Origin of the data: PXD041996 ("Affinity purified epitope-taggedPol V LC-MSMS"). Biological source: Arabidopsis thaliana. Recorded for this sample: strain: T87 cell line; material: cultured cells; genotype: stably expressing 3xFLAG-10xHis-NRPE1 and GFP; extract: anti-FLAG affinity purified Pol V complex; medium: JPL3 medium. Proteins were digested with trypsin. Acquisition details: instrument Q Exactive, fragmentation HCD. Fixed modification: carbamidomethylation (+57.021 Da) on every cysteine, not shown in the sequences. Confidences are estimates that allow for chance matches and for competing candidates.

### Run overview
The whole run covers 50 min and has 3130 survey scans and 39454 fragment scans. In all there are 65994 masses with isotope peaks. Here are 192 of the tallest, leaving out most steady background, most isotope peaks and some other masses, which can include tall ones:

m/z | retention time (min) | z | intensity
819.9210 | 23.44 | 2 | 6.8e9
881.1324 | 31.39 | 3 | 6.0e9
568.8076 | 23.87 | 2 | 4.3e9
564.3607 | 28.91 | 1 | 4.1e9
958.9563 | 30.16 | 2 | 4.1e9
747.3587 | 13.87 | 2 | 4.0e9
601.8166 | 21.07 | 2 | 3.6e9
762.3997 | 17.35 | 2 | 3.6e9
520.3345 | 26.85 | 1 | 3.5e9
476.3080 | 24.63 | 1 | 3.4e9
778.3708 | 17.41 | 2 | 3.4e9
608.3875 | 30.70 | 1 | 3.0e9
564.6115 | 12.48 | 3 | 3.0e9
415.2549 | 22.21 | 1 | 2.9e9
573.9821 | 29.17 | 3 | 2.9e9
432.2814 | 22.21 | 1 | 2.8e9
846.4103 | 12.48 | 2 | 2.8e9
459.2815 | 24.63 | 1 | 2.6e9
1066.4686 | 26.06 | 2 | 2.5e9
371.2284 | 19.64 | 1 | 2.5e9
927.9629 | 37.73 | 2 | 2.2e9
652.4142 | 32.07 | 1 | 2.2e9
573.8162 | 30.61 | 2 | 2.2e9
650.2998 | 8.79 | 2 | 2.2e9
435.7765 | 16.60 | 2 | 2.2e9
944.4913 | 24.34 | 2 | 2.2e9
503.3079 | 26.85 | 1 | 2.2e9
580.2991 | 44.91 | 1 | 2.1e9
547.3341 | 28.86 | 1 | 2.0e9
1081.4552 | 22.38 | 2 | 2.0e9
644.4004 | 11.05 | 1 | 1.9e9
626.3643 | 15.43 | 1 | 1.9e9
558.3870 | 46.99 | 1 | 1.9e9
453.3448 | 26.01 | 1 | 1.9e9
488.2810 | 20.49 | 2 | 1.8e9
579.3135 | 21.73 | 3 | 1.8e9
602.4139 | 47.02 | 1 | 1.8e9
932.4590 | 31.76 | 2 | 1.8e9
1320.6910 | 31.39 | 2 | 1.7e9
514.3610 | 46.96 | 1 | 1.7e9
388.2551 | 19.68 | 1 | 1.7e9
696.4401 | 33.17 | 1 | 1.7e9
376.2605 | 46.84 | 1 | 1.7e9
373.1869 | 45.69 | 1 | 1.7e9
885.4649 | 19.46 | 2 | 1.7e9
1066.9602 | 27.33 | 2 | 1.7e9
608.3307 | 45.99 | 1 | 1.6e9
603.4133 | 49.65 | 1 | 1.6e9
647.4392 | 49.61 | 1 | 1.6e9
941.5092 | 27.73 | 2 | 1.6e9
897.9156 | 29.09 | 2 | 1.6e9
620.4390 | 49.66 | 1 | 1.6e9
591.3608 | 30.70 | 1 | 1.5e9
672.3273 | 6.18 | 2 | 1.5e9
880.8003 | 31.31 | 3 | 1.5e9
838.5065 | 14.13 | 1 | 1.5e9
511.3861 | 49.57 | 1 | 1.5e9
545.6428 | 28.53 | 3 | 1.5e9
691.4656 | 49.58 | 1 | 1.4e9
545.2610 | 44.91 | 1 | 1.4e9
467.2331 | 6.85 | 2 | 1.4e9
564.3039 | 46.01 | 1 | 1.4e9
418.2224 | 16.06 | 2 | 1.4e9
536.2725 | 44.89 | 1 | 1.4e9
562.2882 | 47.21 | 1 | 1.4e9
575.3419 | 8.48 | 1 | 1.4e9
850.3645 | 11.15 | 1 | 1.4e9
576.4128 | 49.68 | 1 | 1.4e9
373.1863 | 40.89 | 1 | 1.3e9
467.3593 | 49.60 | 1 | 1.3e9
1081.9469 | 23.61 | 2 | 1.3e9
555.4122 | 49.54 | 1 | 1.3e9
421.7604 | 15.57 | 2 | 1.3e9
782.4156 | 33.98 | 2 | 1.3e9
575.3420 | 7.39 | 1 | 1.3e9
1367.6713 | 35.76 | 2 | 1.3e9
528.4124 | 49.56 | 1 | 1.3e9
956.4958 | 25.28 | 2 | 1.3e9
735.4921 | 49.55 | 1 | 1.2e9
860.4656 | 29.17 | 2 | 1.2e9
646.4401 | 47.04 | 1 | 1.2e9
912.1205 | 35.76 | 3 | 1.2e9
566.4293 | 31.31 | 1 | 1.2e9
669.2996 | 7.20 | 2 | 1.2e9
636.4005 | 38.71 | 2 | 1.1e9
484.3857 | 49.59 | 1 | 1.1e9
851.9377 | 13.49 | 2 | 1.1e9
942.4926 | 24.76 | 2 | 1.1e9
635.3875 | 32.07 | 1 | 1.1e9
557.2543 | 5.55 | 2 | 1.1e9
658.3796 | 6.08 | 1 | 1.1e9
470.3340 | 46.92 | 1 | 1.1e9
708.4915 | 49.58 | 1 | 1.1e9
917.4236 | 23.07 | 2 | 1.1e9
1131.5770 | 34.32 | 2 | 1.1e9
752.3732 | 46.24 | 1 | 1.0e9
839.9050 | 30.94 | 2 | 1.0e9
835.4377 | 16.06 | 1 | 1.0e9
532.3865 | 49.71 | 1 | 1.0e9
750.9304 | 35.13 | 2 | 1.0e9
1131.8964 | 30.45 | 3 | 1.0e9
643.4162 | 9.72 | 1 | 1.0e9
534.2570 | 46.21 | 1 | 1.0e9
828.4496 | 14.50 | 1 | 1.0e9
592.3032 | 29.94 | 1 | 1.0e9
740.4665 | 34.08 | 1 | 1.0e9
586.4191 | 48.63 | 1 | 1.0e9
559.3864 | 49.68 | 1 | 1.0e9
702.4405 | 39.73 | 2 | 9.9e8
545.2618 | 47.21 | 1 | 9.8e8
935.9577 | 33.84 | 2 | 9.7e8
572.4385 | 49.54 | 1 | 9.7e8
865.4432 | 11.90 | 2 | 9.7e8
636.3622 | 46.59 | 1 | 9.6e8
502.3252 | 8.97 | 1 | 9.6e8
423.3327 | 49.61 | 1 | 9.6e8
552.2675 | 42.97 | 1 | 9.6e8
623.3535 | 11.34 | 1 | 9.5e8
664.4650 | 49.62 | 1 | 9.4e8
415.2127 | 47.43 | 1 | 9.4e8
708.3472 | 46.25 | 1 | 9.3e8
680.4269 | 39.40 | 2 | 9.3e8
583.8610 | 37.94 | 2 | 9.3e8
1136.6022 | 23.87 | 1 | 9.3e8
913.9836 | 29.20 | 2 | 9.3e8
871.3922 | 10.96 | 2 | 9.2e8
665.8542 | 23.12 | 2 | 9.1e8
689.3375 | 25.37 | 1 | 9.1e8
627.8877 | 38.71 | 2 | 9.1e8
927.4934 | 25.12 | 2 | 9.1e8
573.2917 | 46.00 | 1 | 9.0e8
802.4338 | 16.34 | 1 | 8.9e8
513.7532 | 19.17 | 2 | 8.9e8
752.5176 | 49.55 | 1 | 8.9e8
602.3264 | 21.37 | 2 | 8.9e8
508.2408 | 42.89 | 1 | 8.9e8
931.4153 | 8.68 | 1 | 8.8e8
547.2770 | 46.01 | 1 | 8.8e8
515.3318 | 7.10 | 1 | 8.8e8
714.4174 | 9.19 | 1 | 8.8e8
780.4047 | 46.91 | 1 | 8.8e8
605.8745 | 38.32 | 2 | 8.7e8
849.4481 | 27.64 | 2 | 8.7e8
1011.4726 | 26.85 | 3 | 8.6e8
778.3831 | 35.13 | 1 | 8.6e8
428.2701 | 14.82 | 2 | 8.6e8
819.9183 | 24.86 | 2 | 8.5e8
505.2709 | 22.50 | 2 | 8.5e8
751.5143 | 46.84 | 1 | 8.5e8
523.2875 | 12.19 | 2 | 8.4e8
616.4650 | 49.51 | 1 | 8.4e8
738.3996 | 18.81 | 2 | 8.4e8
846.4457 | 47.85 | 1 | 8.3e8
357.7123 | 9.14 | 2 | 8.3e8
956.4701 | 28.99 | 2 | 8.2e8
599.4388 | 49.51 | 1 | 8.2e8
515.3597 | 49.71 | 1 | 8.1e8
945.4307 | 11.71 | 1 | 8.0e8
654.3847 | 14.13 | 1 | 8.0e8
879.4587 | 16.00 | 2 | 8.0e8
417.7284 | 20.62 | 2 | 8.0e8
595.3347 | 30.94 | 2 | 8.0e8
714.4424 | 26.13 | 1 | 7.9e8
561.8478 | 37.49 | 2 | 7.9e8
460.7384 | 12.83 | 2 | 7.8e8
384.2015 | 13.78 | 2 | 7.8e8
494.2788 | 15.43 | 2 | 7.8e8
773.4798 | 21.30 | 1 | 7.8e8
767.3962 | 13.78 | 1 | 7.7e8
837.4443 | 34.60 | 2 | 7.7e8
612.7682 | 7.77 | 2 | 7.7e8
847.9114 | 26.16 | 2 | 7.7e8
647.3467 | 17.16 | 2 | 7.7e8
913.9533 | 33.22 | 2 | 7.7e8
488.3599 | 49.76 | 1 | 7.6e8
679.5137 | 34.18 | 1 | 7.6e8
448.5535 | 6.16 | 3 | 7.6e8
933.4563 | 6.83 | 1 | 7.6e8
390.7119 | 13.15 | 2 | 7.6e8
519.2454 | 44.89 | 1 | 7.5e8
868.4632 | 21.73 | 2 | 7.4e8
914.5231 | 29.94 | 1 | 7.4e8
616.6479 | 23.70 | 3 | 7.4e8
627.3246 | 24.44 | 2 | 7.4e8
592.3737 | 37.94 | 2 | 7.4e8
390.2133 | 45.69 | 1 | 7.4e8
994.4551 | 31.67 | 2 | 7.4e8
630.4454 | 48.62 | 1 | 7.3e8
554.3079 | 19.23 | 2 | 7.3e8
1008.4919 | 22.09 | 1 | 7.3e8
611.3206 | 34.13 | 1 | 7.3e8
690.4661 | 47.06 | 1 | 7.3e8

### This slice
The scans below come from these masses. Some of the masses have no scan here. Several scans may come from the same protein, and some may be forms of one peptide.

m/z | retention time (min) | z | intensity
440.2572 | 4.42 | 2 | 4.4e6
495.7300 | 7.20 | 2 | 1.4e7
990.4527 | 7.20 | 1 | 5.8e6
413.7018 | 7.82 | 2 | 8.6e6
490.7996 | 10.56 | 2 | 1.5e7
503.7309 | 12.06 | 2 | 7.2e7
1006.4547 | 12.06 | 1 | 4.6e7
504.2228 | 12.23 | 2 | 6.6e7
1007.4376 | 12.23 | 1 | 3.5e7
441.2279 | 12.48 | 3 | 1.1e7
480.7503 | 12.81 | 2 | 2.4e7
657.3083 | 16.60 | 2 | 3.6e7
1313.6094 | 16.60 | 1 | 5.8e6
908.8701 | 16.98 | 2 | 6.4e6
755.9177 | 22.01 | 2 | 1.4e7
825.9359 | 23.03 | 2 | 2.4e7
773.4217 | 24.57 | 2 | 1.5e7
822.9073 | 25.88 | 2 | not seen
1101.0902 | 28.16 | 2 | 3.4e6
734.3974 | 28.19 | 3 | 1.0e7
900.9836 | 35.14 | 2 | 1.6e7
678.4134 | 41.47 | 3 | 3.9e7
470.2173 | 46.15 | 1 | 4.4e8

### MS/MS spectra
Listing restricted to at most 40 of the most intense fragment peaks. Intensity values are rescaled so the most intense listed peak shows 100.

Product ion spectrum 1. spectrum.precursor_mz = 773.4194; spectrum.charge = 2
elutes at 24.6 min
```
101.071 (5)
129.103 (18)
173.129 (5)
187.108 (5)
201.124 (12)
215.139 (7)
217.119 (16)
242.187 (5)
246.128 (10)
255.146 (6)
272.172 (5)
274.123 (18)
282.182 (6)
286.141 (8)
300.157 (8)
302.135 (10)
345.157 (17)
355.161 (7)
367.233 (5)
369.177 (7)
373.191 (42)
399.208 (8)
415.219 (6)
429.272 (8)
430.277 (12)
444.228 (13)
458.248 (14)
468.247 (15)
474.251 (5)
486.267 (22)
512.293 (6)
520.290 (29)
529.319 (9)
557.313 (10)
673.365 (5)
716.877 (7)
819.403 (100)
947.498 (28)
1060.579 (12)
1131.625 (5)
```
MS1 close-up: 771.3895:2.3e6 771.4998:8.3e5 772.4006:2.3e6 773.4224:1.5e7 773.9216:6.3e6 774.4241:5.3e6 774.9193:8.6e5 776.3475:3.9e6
Fragment annotation:
y2 +PR 272.17
y4 +TF 520.29
y7 +PSD 819.40
y8 +K 947.50
y8 2+ 474.25
y9 +L 1060.58
y10 +A 1131.63
y12 2+ +VD 673.37
y13 2+ +S 716.88
b2 +IS 201.12
b4 +VD 415.22
y2-NH3 255.15
y10-H2O 2+ 557.31
b3-H2O 282.18
b5-H2O 468.25
a2 173.13
int(SV) 187.11
int(LK) 242.19
int(VDA) 286.14
int(DAL) 300.16
int(SVD) 302.14
Peptide: ISVDALKPSDTFPR
Estimated probability: 99%

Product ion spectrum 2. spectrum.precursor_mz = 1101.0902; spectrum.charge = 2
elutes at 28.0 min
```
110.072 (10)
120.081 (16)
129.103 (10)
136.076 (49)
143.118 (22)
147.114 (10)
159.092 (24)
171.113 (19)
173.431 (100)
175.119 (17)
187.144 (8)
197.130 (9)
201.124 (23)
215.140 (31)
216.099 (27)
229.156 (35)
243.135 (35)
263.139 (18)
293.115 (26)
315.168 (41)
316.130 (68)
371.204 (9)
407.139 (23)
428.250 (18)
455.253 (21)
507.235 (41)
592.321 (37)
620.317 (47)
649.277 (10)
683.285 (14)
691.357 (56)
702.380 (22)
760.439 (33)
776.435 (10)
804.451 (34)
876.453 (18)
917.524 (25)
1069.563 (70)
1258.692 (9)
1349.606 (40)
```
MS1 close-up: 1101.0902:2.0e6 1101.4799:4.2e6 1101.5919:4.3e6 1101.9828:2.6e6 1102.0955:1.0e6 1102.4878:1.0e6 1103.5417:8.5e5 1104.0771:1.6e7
Fragment annotation:
y1 +R 175.12
y7 760.44
y10 +PPD 1069.56
b6 507.24
b7 +L 620.32
b8 +A 691.36
b9 +I 804.45
b10 +L 917.52
b18-H2O 2+ 876.45
a7 592.32
imm. H 110.07
Peptide: GGGPTHLAILSQPPDTINGSLR
Estimated probability: 90%

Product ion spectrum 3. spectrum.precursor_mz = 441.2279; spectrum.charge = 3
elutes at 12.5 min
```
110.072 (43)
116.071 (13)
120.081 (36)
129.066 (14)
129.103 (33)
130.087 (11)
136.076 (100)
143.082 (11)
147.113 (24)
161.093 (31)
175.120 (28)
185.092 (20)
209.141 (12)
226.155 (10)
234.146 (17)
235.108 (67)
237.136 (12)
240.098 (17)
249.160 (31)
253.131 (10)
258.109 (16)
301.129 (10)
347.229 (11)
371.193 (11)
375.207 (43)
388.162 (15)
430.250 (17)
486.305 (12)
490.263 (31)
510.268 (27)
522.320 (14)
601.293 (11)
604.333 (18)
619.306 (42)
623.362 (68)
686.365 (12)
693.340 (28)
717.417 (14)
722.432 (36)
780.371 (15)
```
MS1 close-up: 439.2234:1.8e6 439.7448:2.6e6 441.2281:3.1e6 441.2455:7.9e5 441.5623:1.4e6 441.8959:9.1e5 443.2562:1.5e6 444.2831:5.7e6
Fragment annotation:
y2 +PH 253.13
y4 +LR 522.32
y5 +T 623.36
y6 +V 722.43
y7 2+ +H 430.25
a2 185.09
int(SYH) 388.16
imm. H 110.07
imm. Y 136.08
Peptide: DPSYHVTLRPH
Estimated probability: 99%

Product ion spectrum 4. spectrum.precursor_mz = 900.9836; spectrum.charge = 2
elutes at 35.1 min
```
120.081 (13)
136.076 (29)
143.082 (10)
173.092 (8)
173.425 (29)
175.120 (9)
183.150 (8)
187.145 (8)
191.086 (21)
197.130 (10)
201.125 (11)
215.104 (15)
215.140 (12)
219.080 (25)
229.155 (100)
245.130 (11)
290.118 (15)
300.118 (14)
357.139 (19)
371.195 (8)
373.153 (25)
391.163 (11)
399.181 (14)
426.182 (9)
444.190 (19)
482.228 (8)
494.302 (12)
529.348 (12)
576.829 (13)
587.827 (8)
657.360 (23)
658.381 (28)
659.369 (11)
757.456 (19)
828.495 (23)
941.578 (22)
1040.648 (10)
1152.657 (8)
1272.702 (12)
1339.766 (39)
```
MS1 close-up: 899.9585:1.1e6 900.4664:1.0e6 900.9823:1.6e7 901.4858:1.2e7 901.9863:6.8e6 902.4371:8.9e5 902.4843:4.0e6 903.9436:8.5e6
Fragment annotation:
y1 +R 175.12
y4 +LLQ 529.35
y5 +E 658.38
y6 +V 757.46
y7 +A 828.50
y8 +L 941.58
y9 +V 1040.65
y12 +PSD 1339.77
b2 +SM 219.08
b3 +A 290.12
b4 +T 391.16
b4-H2O 373.15
b5-H2O 444.19
a2 191.09
int(AT) 173.09
int(DV) 215.10
int(PSD) 300.12
Peptide: SMATAPSDVLAVELLQR
Estimated probability: 99%

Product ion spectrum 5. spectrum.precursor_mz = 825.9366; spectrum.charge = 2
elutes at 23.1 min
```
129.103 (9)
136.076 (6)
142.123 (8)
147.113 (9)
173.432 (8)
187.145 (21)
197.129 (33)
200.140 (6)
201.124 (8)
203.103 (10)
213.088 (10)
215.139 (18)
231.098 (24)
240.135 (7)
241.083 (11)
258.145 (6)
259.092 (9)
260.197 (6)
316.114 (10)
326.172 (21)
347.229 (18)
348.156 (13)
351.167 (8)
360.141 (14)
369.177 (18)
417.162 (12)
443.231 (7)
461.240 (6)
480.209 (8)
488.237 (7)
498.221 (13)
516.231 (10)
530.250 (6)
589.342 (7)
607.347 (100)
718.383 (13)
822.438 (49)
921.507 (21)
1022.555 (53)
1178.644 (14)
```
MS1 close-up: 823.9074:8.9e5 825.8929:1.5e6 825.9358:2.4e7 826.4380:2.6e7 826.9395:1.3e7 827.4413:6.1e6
Fragment annotation:
y1 +K 147.11
y2 +L 260.20
y3 +S 347.23
y5 +PY 607.35
y7 +SQ 822.44
y8 +V 921.51
y9 +T 1022.56
y11 +GV 1178.64
b2 +IT 215.14
b5 +EEG 530.25
y1-H2O 129.10
y5-H2O 589.34
y6-NH3 718.38
b2-H2O 197.13
b3-H2O 326.17
a2 187.15
int(VT) 201.12
int(TE-CO) 203.10
int(TE-H2O) 213.09
int(TE) 231.10
int(GVT-H2O) 240.14
int(EE-H2O) 241.08
int(GVT) 258.15
int(EE) 259.09
int(EEG) 316.11
int(PYS) 348.16
int(TEE) 360.14
int(TEEG) 417.16
int(PYSL) 461.24
imm. Y 136.08
Peptide: ITEEGVTVSQPYSLK
Estimated probability: 99%

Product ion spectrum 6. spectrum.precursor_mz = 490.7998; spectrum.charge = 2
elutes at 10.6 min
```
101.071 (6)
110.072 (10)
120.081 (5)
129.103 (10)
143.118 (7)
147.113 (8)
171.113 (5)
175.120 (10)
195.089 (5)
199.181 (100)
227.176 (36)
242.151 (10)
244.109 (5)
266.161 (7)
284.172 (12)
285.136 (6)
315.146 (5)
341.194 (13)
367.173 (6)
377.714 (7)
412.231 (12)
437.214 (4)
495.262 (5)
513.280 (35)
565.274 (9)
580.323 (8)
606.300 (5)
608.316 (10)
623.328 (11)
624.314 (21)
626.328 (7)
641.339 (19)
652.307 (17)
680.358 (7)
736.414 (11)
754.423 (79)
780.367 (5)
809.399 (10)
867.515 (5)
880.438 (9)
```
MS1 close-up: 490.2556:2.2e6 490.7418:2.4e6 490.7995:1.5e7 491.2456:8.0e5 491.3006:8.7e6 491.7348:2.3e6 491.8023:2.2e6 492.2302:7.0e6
Fragment annotation:
y1 +K 147.11
y2 +H 284.17
y3 +G 341.19
y4 +A 412.23
y5 +T 513.28
y6 +Q 641.34
y7 +L 754.42
y7 2+ 377.71
y8 +I 867.52
b2 +LI 227.18
y1-H2O 129.10
y2-H2O 266.16
y6-H2O 623.33
y6-NH3 624.31
y7-H2O 736.41
a2 199.18
int(GH) 195.09
int(LQ) 242.15
int(TAGH) 367.17
imm. Q 101.07
imm. H 110.07
Peptide: LILQTAGHK
Estimated probability: 99%

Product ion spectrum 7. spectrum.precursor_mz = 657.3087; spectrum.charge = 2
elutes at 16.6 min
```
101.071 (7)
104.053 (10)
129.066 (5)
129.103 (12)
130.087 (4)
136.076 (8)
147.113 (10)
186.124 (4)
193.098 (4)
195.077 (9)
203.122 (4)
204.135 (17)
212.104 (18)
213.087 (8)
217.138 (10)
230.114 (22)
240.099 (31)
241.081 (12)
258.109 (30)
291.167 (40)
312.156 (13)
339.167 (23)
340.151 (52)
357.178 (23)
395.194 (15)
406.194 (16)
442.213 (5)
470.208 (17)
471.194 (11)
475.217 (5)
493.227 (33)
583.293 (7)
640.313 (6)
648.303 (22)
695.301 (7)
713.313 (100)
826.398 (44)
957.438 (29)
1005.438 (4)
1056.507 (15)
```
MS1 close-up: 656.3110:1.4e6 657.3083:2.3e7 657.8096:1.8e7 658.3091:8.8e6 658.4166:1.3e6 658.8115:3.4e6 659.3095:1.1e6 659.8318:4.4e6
Fragment annotation:
y1 +K 147.11
y2 +G 204.14
y3 +S 291.17
y4 +D 406.19
y5 +S 493.23
y7 +GY 713.31
y8 +I 826.40
y9 +M 957.44
y10 +V 1056.51
b2 +QE 258.11
b3 +V 357.18
y1-H2O 129.10
y1-NH3 130.09
y2-H2O 186.12
y5-H2O 475.22
y7-H2O 695.30
b2-H2O 240.10
b2-NH3 241.08
b3-H2O 339.17
b3-NH3 340.15
b4-H2O 470.21
b4-NH3 471.19
b5-H2O 583.29
b6-H2O 640.31
b9-H2O 1005.44
a1 101.07
a2 230.11
precursor-H2O 2+ 648.30
imm. M 104.05
imm. Y 136.08
Peptide: QEVMIGYSDSGK
Estimated probability: 99%

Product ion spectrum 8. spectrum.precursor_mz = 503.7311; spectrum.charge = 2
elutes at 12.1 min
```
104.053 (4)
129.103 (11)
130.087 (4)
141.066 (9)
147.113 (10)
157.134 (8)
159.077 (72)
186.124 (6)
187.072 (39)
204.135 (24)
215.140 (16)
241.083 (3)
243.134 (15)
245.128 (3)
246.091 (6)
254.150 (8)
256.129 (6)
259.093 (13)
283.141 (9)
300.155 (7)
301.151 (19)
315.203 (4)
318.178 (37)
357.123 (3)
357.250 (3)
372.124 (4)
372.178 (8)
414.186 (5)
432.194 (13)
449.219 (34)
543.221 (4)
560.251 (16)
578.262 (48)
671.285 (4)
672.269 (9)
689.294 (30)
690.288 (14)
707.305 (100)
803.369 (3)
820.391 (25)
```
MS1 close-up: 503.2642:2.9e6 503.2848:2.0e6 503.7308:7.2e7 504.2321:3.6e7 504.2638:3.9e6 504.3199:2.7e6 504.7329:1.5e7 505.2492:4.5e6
Fragment annotation:
y1 +K 147.11
y2 +G 204.14
y3 +N 318.18
y4 +M 449.22
y5 +E 578.26
y6 +E 707.31
y7 +I 820.39
b2 +DA 187.07
b3 +I 300.16
y1-H2O 129.10
y1-NH3 130.09
y2-H2O 186.12
y3-NH3 301.15
y4-NH3 432.19
y5-H2O 560.25
y7-NH3 803.37
a2 159.08
int(IE-CO) 215.14
int(EE-H2O) 241.08
int(IE) 243.13
int(MN) 246.09
int(EE) 259.09
int(IEE) 372.18
imm. M 104.05
Peptide: DAIEEMNGK
Estimated probability: 99%

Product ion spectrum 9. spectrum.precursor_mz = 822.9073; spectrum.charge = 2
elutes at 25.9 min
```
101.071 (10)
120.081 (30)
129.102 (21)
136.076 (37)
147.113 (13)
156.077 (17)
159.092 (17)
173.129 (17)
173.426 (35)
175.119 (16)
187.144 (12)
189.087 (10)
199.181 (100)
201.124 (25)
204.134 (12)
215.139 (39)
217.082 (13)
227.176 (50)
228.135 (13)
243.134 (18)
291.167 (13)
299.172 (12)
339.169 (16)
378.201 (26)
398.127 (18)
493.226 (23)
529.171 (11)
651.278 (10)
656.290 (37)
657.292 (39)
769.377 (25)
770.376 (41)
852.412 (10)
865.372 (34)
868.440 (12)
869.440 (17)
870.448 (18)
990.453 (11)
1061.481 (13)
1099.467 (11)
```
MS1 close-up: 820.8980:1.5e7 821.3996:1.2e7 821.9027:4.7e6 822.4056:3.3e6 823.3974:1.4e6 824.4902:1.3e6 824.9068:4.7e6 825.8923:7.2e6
Fragment annotation:
y1 +R 175.12
y8 990.45
y9 +A 1061.48
b9 870.45
a2 129.10
imm. Q 101.07
imm. W 159.09
Peptide: VGGLAWATNDEDLQR
Estimated probability: 55%

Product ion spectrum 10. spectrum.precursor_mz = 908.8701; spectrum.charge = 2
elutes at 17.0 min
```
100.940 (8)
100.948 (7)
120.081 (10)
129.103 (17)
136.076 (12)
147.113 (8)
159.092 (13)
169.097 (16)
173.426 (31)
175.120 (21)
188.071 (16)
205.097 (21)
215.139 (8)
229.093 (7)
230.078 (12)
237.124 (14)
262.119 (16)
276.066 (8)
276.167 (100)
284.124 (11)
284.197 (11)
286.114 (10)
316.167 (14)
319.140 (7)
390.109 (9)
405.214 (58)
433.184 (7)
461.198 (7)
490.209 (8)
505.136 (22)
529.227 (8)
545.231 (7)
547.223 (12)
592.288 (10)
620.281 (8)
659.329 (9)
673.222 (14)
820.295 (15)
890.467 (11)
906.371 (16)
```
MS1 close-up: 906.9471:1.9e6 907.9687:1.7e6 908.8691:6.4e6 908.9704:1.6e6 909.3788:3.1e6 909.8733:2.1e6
Fragment annotation:
y1 +W 205.10
y2 +G 262.12
y3 +G 319.14
y5 +GG 433.18
y6 +G 490.21
y7 +G 547.22
b6 620.28
b10 906.37
a6 592.29
int(GGGG) 229.09
int(GGD) 230.08
imm. Y 136.08
imm. W 159.09
Peptide: REGGGYGGGDGGSYGGGGGGW
Estimated probability: 90%

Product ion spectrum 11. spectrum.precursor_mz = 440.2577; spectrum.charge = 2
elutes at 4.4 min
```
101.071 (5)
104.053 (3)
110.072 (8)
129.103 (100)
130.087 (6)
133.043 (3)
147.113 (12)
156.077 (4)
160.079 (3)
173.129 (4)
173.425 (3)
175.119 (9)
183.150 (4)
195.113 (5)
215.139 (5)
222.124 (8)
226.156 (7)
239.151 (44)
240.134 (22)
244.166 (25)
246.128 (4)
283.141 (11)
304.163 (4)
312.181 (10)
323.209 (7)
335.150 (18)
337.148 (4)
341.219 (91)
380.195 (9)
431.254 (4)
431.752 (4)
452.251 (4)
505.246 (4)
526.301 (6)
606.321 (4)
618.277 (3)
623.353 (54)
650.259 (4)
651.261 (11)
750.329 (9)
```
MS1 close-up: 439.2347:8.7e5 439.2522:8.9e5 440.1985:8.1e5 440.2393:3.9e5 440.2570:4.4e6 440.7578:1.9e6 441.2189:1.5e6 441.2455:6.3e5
Fragment annotation: -
Peptide: no reliable match

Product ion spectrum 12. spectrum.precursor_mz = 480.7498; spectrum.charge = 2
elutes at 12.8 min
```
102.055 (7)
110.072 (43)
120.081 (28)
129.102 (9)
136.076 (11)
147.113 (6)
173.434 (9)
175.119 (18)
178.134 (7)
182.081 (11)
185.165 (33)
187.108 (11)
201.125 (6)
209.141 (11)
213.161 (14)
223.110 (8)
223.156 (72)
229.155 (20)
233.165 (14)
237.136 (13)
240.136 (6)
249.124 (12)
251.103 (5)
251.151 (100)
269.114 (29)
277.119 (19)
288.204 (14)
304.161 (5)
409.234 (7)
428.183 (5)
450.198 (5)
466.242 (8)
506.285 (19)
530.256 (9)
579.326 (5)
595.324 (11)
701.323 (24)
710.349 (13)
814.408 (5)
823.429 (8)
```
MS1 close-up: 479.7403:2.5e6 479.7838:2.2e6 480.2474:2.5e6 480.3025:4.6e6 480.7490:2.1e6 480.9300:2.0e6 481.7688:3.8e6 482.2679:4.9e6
Fragment annotation:
y1 +R 175.12
y5 595.32
y6 +D 710.35
y7 +L 823.43
b2 +HL 251.15
b4 2+ +DI 240.14
a2 223.16
int(SY-CO) 223.11
int(SY) 251.10
imm. H 110.07
imm. Y 136.08
Peptide: HLDIGSYR
Estimated probability: 99%

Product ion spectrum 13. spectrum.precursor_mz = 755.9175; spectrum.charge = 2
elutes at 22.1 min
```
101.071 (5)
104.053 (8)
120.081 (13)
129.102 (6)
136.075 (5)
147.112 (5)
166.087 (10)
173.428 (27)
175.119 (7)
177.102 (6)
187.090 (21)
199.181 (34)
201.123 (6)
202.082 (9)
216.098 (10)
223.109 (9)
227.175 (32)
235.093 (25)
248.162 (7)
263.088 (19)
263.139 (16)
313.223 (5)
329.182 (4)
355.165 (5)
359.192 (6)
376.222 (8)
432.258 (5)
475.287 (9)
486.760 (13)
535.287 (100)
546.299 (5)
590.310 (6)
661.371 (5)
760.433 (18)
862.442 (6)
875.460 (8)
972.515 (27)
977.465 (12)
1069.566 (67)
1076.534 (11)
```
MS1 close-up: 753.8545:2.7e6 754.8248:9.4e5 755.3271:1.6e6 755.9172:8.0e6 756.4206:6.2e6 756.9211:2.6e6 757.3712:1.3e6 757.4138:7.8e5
Against scan 2, the neutral mass is about 690.35 Da lighter. Recurring here: that scan's y1, y7 and y10. Moved by the same mass: scan 2's b10 to 227.18 (b2 here).
Fragment annotation:
y1 +R 175.12
y4 +GSL 432.26
y5 +N 546.30
y7 +TI 760.43
y8 +D 875.46
y9 +P 972.52
y9 2+ 486.76
y10 +P 1069.57
y10 2+ 535.29
b2 +IL 227.18
y11-H2O 2+ 590.31
a2 199.18
int(LS) 201.12
int(SQ) 216.10
int(LSQ) 329.18
imm. Q 101.07
Peptide: ILSQPPDTINGSLR
Estimated probability: 99%

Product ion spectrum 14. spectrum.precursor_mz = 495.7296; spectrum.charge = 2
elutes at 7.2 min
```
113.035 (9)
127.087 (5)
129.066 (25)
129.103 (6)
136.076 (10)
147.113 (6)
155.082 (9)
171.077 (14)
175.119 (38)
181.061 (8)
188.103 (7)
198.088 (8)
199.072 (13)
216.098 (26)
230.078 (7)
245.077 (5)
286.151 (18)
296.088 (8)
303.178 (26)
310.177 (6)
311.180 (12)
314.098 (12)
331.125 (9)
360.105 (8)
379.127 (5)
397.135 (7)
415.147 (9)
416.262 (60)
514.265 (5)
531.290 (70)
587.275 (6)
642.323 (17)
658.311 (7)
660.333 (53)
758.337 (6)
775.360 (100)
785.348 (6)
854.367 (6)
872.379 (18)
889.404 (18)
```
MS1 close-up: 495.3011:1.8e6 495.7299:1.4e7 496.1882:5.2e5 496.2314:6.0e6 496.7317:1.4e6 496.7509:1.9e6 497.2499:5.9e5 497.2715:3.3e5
Fragment annotation:
y1 +R 175.12
y2 +Q 303.18
y3 +L 416.26
y4 +D 531.29
y5 +E 660.33
y6 +D 775.36
y7 +N 889.40
b2 +TN 216.10
b3 +D 331.13
y2-NH3 286.15
y4-NH3 514.27
y5-H2O 642.32
y6-NH3 758.34
y7-NH3 872.38
b2-H2O 198.09
b2-NH3 199.07
b3-NH3 314.10
a2 188.10
int(ND) 230.08
int(DE) 245.08
int(DED) 360.11
Peptide: TNDEDLQR
Estimated probability: 99%

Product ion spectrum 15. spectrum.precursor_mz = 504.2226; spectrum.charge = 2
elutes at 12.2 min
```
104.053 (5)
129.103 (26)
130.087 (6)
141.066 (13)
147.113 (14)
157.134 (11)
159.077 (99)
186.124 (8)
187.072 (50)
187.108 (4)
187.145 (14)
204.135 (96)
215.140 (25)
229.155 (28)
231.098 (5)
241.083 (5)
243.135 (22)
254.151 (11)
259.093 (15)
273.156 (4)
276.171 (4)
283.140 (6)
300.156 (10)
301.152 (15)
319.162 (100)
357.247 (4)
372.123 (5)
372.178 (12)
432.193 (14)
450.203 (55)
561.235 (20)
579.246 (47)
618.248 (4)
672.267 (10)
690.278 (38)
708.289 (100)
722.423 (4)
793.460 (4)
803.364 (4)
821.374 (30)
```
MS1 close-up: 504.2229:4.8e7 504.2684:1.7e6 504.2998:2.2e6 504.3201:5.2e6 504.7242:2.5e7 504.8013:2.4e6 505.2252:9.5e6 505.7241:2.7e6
Against scan 8, the neutral mass is about 0.98 Da heavier. Shared peaks include scan 8's b2, b3, y1 and y2. Moved by the same mass: scan 8's y3 to 319.16, y4 to 450.20, y5 to 579.25, y6 to 708.29, y7 to 821.37.
Fragment annotation:
y1 +K 147.11
y2 +G 204.14
y3 +N[+0.9840] 319.16
y4 +M 450.20
y5 +E 579.25
y6 +E 708.29
y7 +I 821.37
b2 +DA 187.07
b3 +I 300.16
y1-H2O 129.10
y1-NH3 130.09
y2-H2O 186.12
y2-NH3 187.11
y3-H2O 301.15
y4-H2O 432.19
y5-H2O 561.24
y6-H2O 690.28
y7-H2O 803.36
a2 159.08
int(IE-CO) 215.14
int(EE-CO) 231.10
int(EE-H2O) 241.08
int(IE) 243.14
int(EE) 259.09
int(IEE) 372.18
imm. M 104.05
Peptide: DAIEEMN[+0.9840]GK
Estimated probability: 99%

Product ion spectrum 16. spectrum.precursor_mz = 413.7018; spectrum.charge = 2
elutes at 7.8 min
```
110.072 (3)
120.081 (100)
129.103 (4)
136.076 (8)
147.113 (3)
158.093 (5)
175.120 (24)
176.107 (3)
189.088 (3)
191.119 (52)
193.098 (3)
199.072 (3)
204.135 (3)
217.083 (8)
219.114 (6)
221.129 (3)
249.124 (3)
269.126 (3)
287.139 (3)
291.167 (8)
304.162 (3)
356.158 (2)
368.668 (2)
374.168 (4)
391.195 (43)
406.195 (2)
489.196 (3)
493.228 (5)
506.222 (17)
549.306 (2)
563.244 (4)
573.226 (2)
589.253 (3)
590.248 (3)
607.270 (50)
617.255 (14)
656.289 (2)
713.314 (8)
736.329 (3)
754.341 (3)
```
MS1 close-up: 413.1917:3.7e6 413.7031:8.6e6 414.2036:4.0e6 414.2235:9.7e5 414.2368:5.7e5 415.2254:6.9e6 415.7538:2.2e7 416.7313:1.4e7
Relative to scan 7, this peptide measures about 487.21 Da lighter. Recurring here: that scan's y1, y2, y3, y4, y5 and y7.
Fragment annotation:
y1 +K 147.11
y2 +G 204.14
y3 +S 291.17
y4 +D 406.20
y5 +S 493.23
y6 +Y 656.29
y7 +G 713.31
y1-H2O 129.10
imm. Y 136.08
Peptide: IGYSDSGK
Estimated probability: 90%

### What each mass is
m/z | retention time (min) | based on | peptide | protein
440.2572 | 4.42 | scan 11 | no label | -
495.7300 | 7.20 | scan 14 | TNDEDLQR | RBG8
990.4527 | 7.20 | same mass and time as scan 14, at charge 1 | TNDEDLQR | RBG8
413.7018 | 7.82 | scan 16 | IGYSDSGK | PPC1 (or a close relative)
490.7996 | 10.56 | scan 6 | LILQTAGHK | PPC1
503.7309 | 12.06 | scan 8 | DAIEEMNGK | RBG8
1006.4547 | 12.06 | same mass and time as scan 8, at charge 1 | DAIEEMNGK | RBG8
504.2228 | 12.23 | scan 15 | DAIEEMN[+0.9840]GK | RBG8
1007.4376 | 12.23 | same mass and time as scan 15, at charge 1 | DAIEEMN[+0.9840]GK | RBG8
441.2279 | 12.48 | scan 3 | DPSYHVTLRPH | PPC1
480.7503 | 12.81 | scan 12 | HLDIGSYR | PPC1
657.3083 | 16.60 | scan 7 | QEVMIGYSDSGK | PPC1 (or a close relative)
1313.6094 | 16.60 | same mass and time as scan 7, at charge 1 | QEVMIGYSDSGK | PPC1 (or a close relative)
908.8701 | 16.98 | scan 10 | REGGGYGGGDGGSYGGGGGGW | RBG8
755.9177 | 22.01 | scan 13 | ILSQPPDTINGSLR | PPC1
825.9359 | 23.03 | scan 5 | ITEEGVTVSQPYSLK | PBG1
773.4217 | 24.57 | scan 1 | ISVDALKPSDTFPR | GLDP2
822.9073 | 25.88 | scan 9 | VGGLAWATNDEDLQR (uncertain) | RBG8, if the peptide is right
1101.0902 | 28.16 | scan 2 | GGGPTHLAILSQPPDTINGSLR | PPC1
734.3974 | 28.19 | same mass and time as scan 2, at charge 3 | GGGPTHLAILSQPPDTINGSLR | PPC1
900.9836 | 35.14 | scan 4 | SMATAPSDVLAVELLQR | PPC1 (or a close relative)
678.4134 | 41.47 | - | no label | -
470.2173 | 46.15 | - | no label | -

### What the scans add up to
- Scans 2, 3, 4, 6, 7, 12, 13 and 16: 8 peptides of Phosphoenolpyruvate carboxylase 1 (PPC1, Q9MAH0). These scans cover residues 468-475, 531-547, 591-602, 644-665, 866-874 and 910-920 of its 967 residues. 3 of the peptides could also come from a close relative.
- Scans 8, 10, 14 and 15: 3 peptides of Glycine-rich RNA-binding protein 8 (RBG8, Q03251). These scans cover residues 17-24, 62-70 and 149-169 of its 169 residues. Scan 9 may belong here too.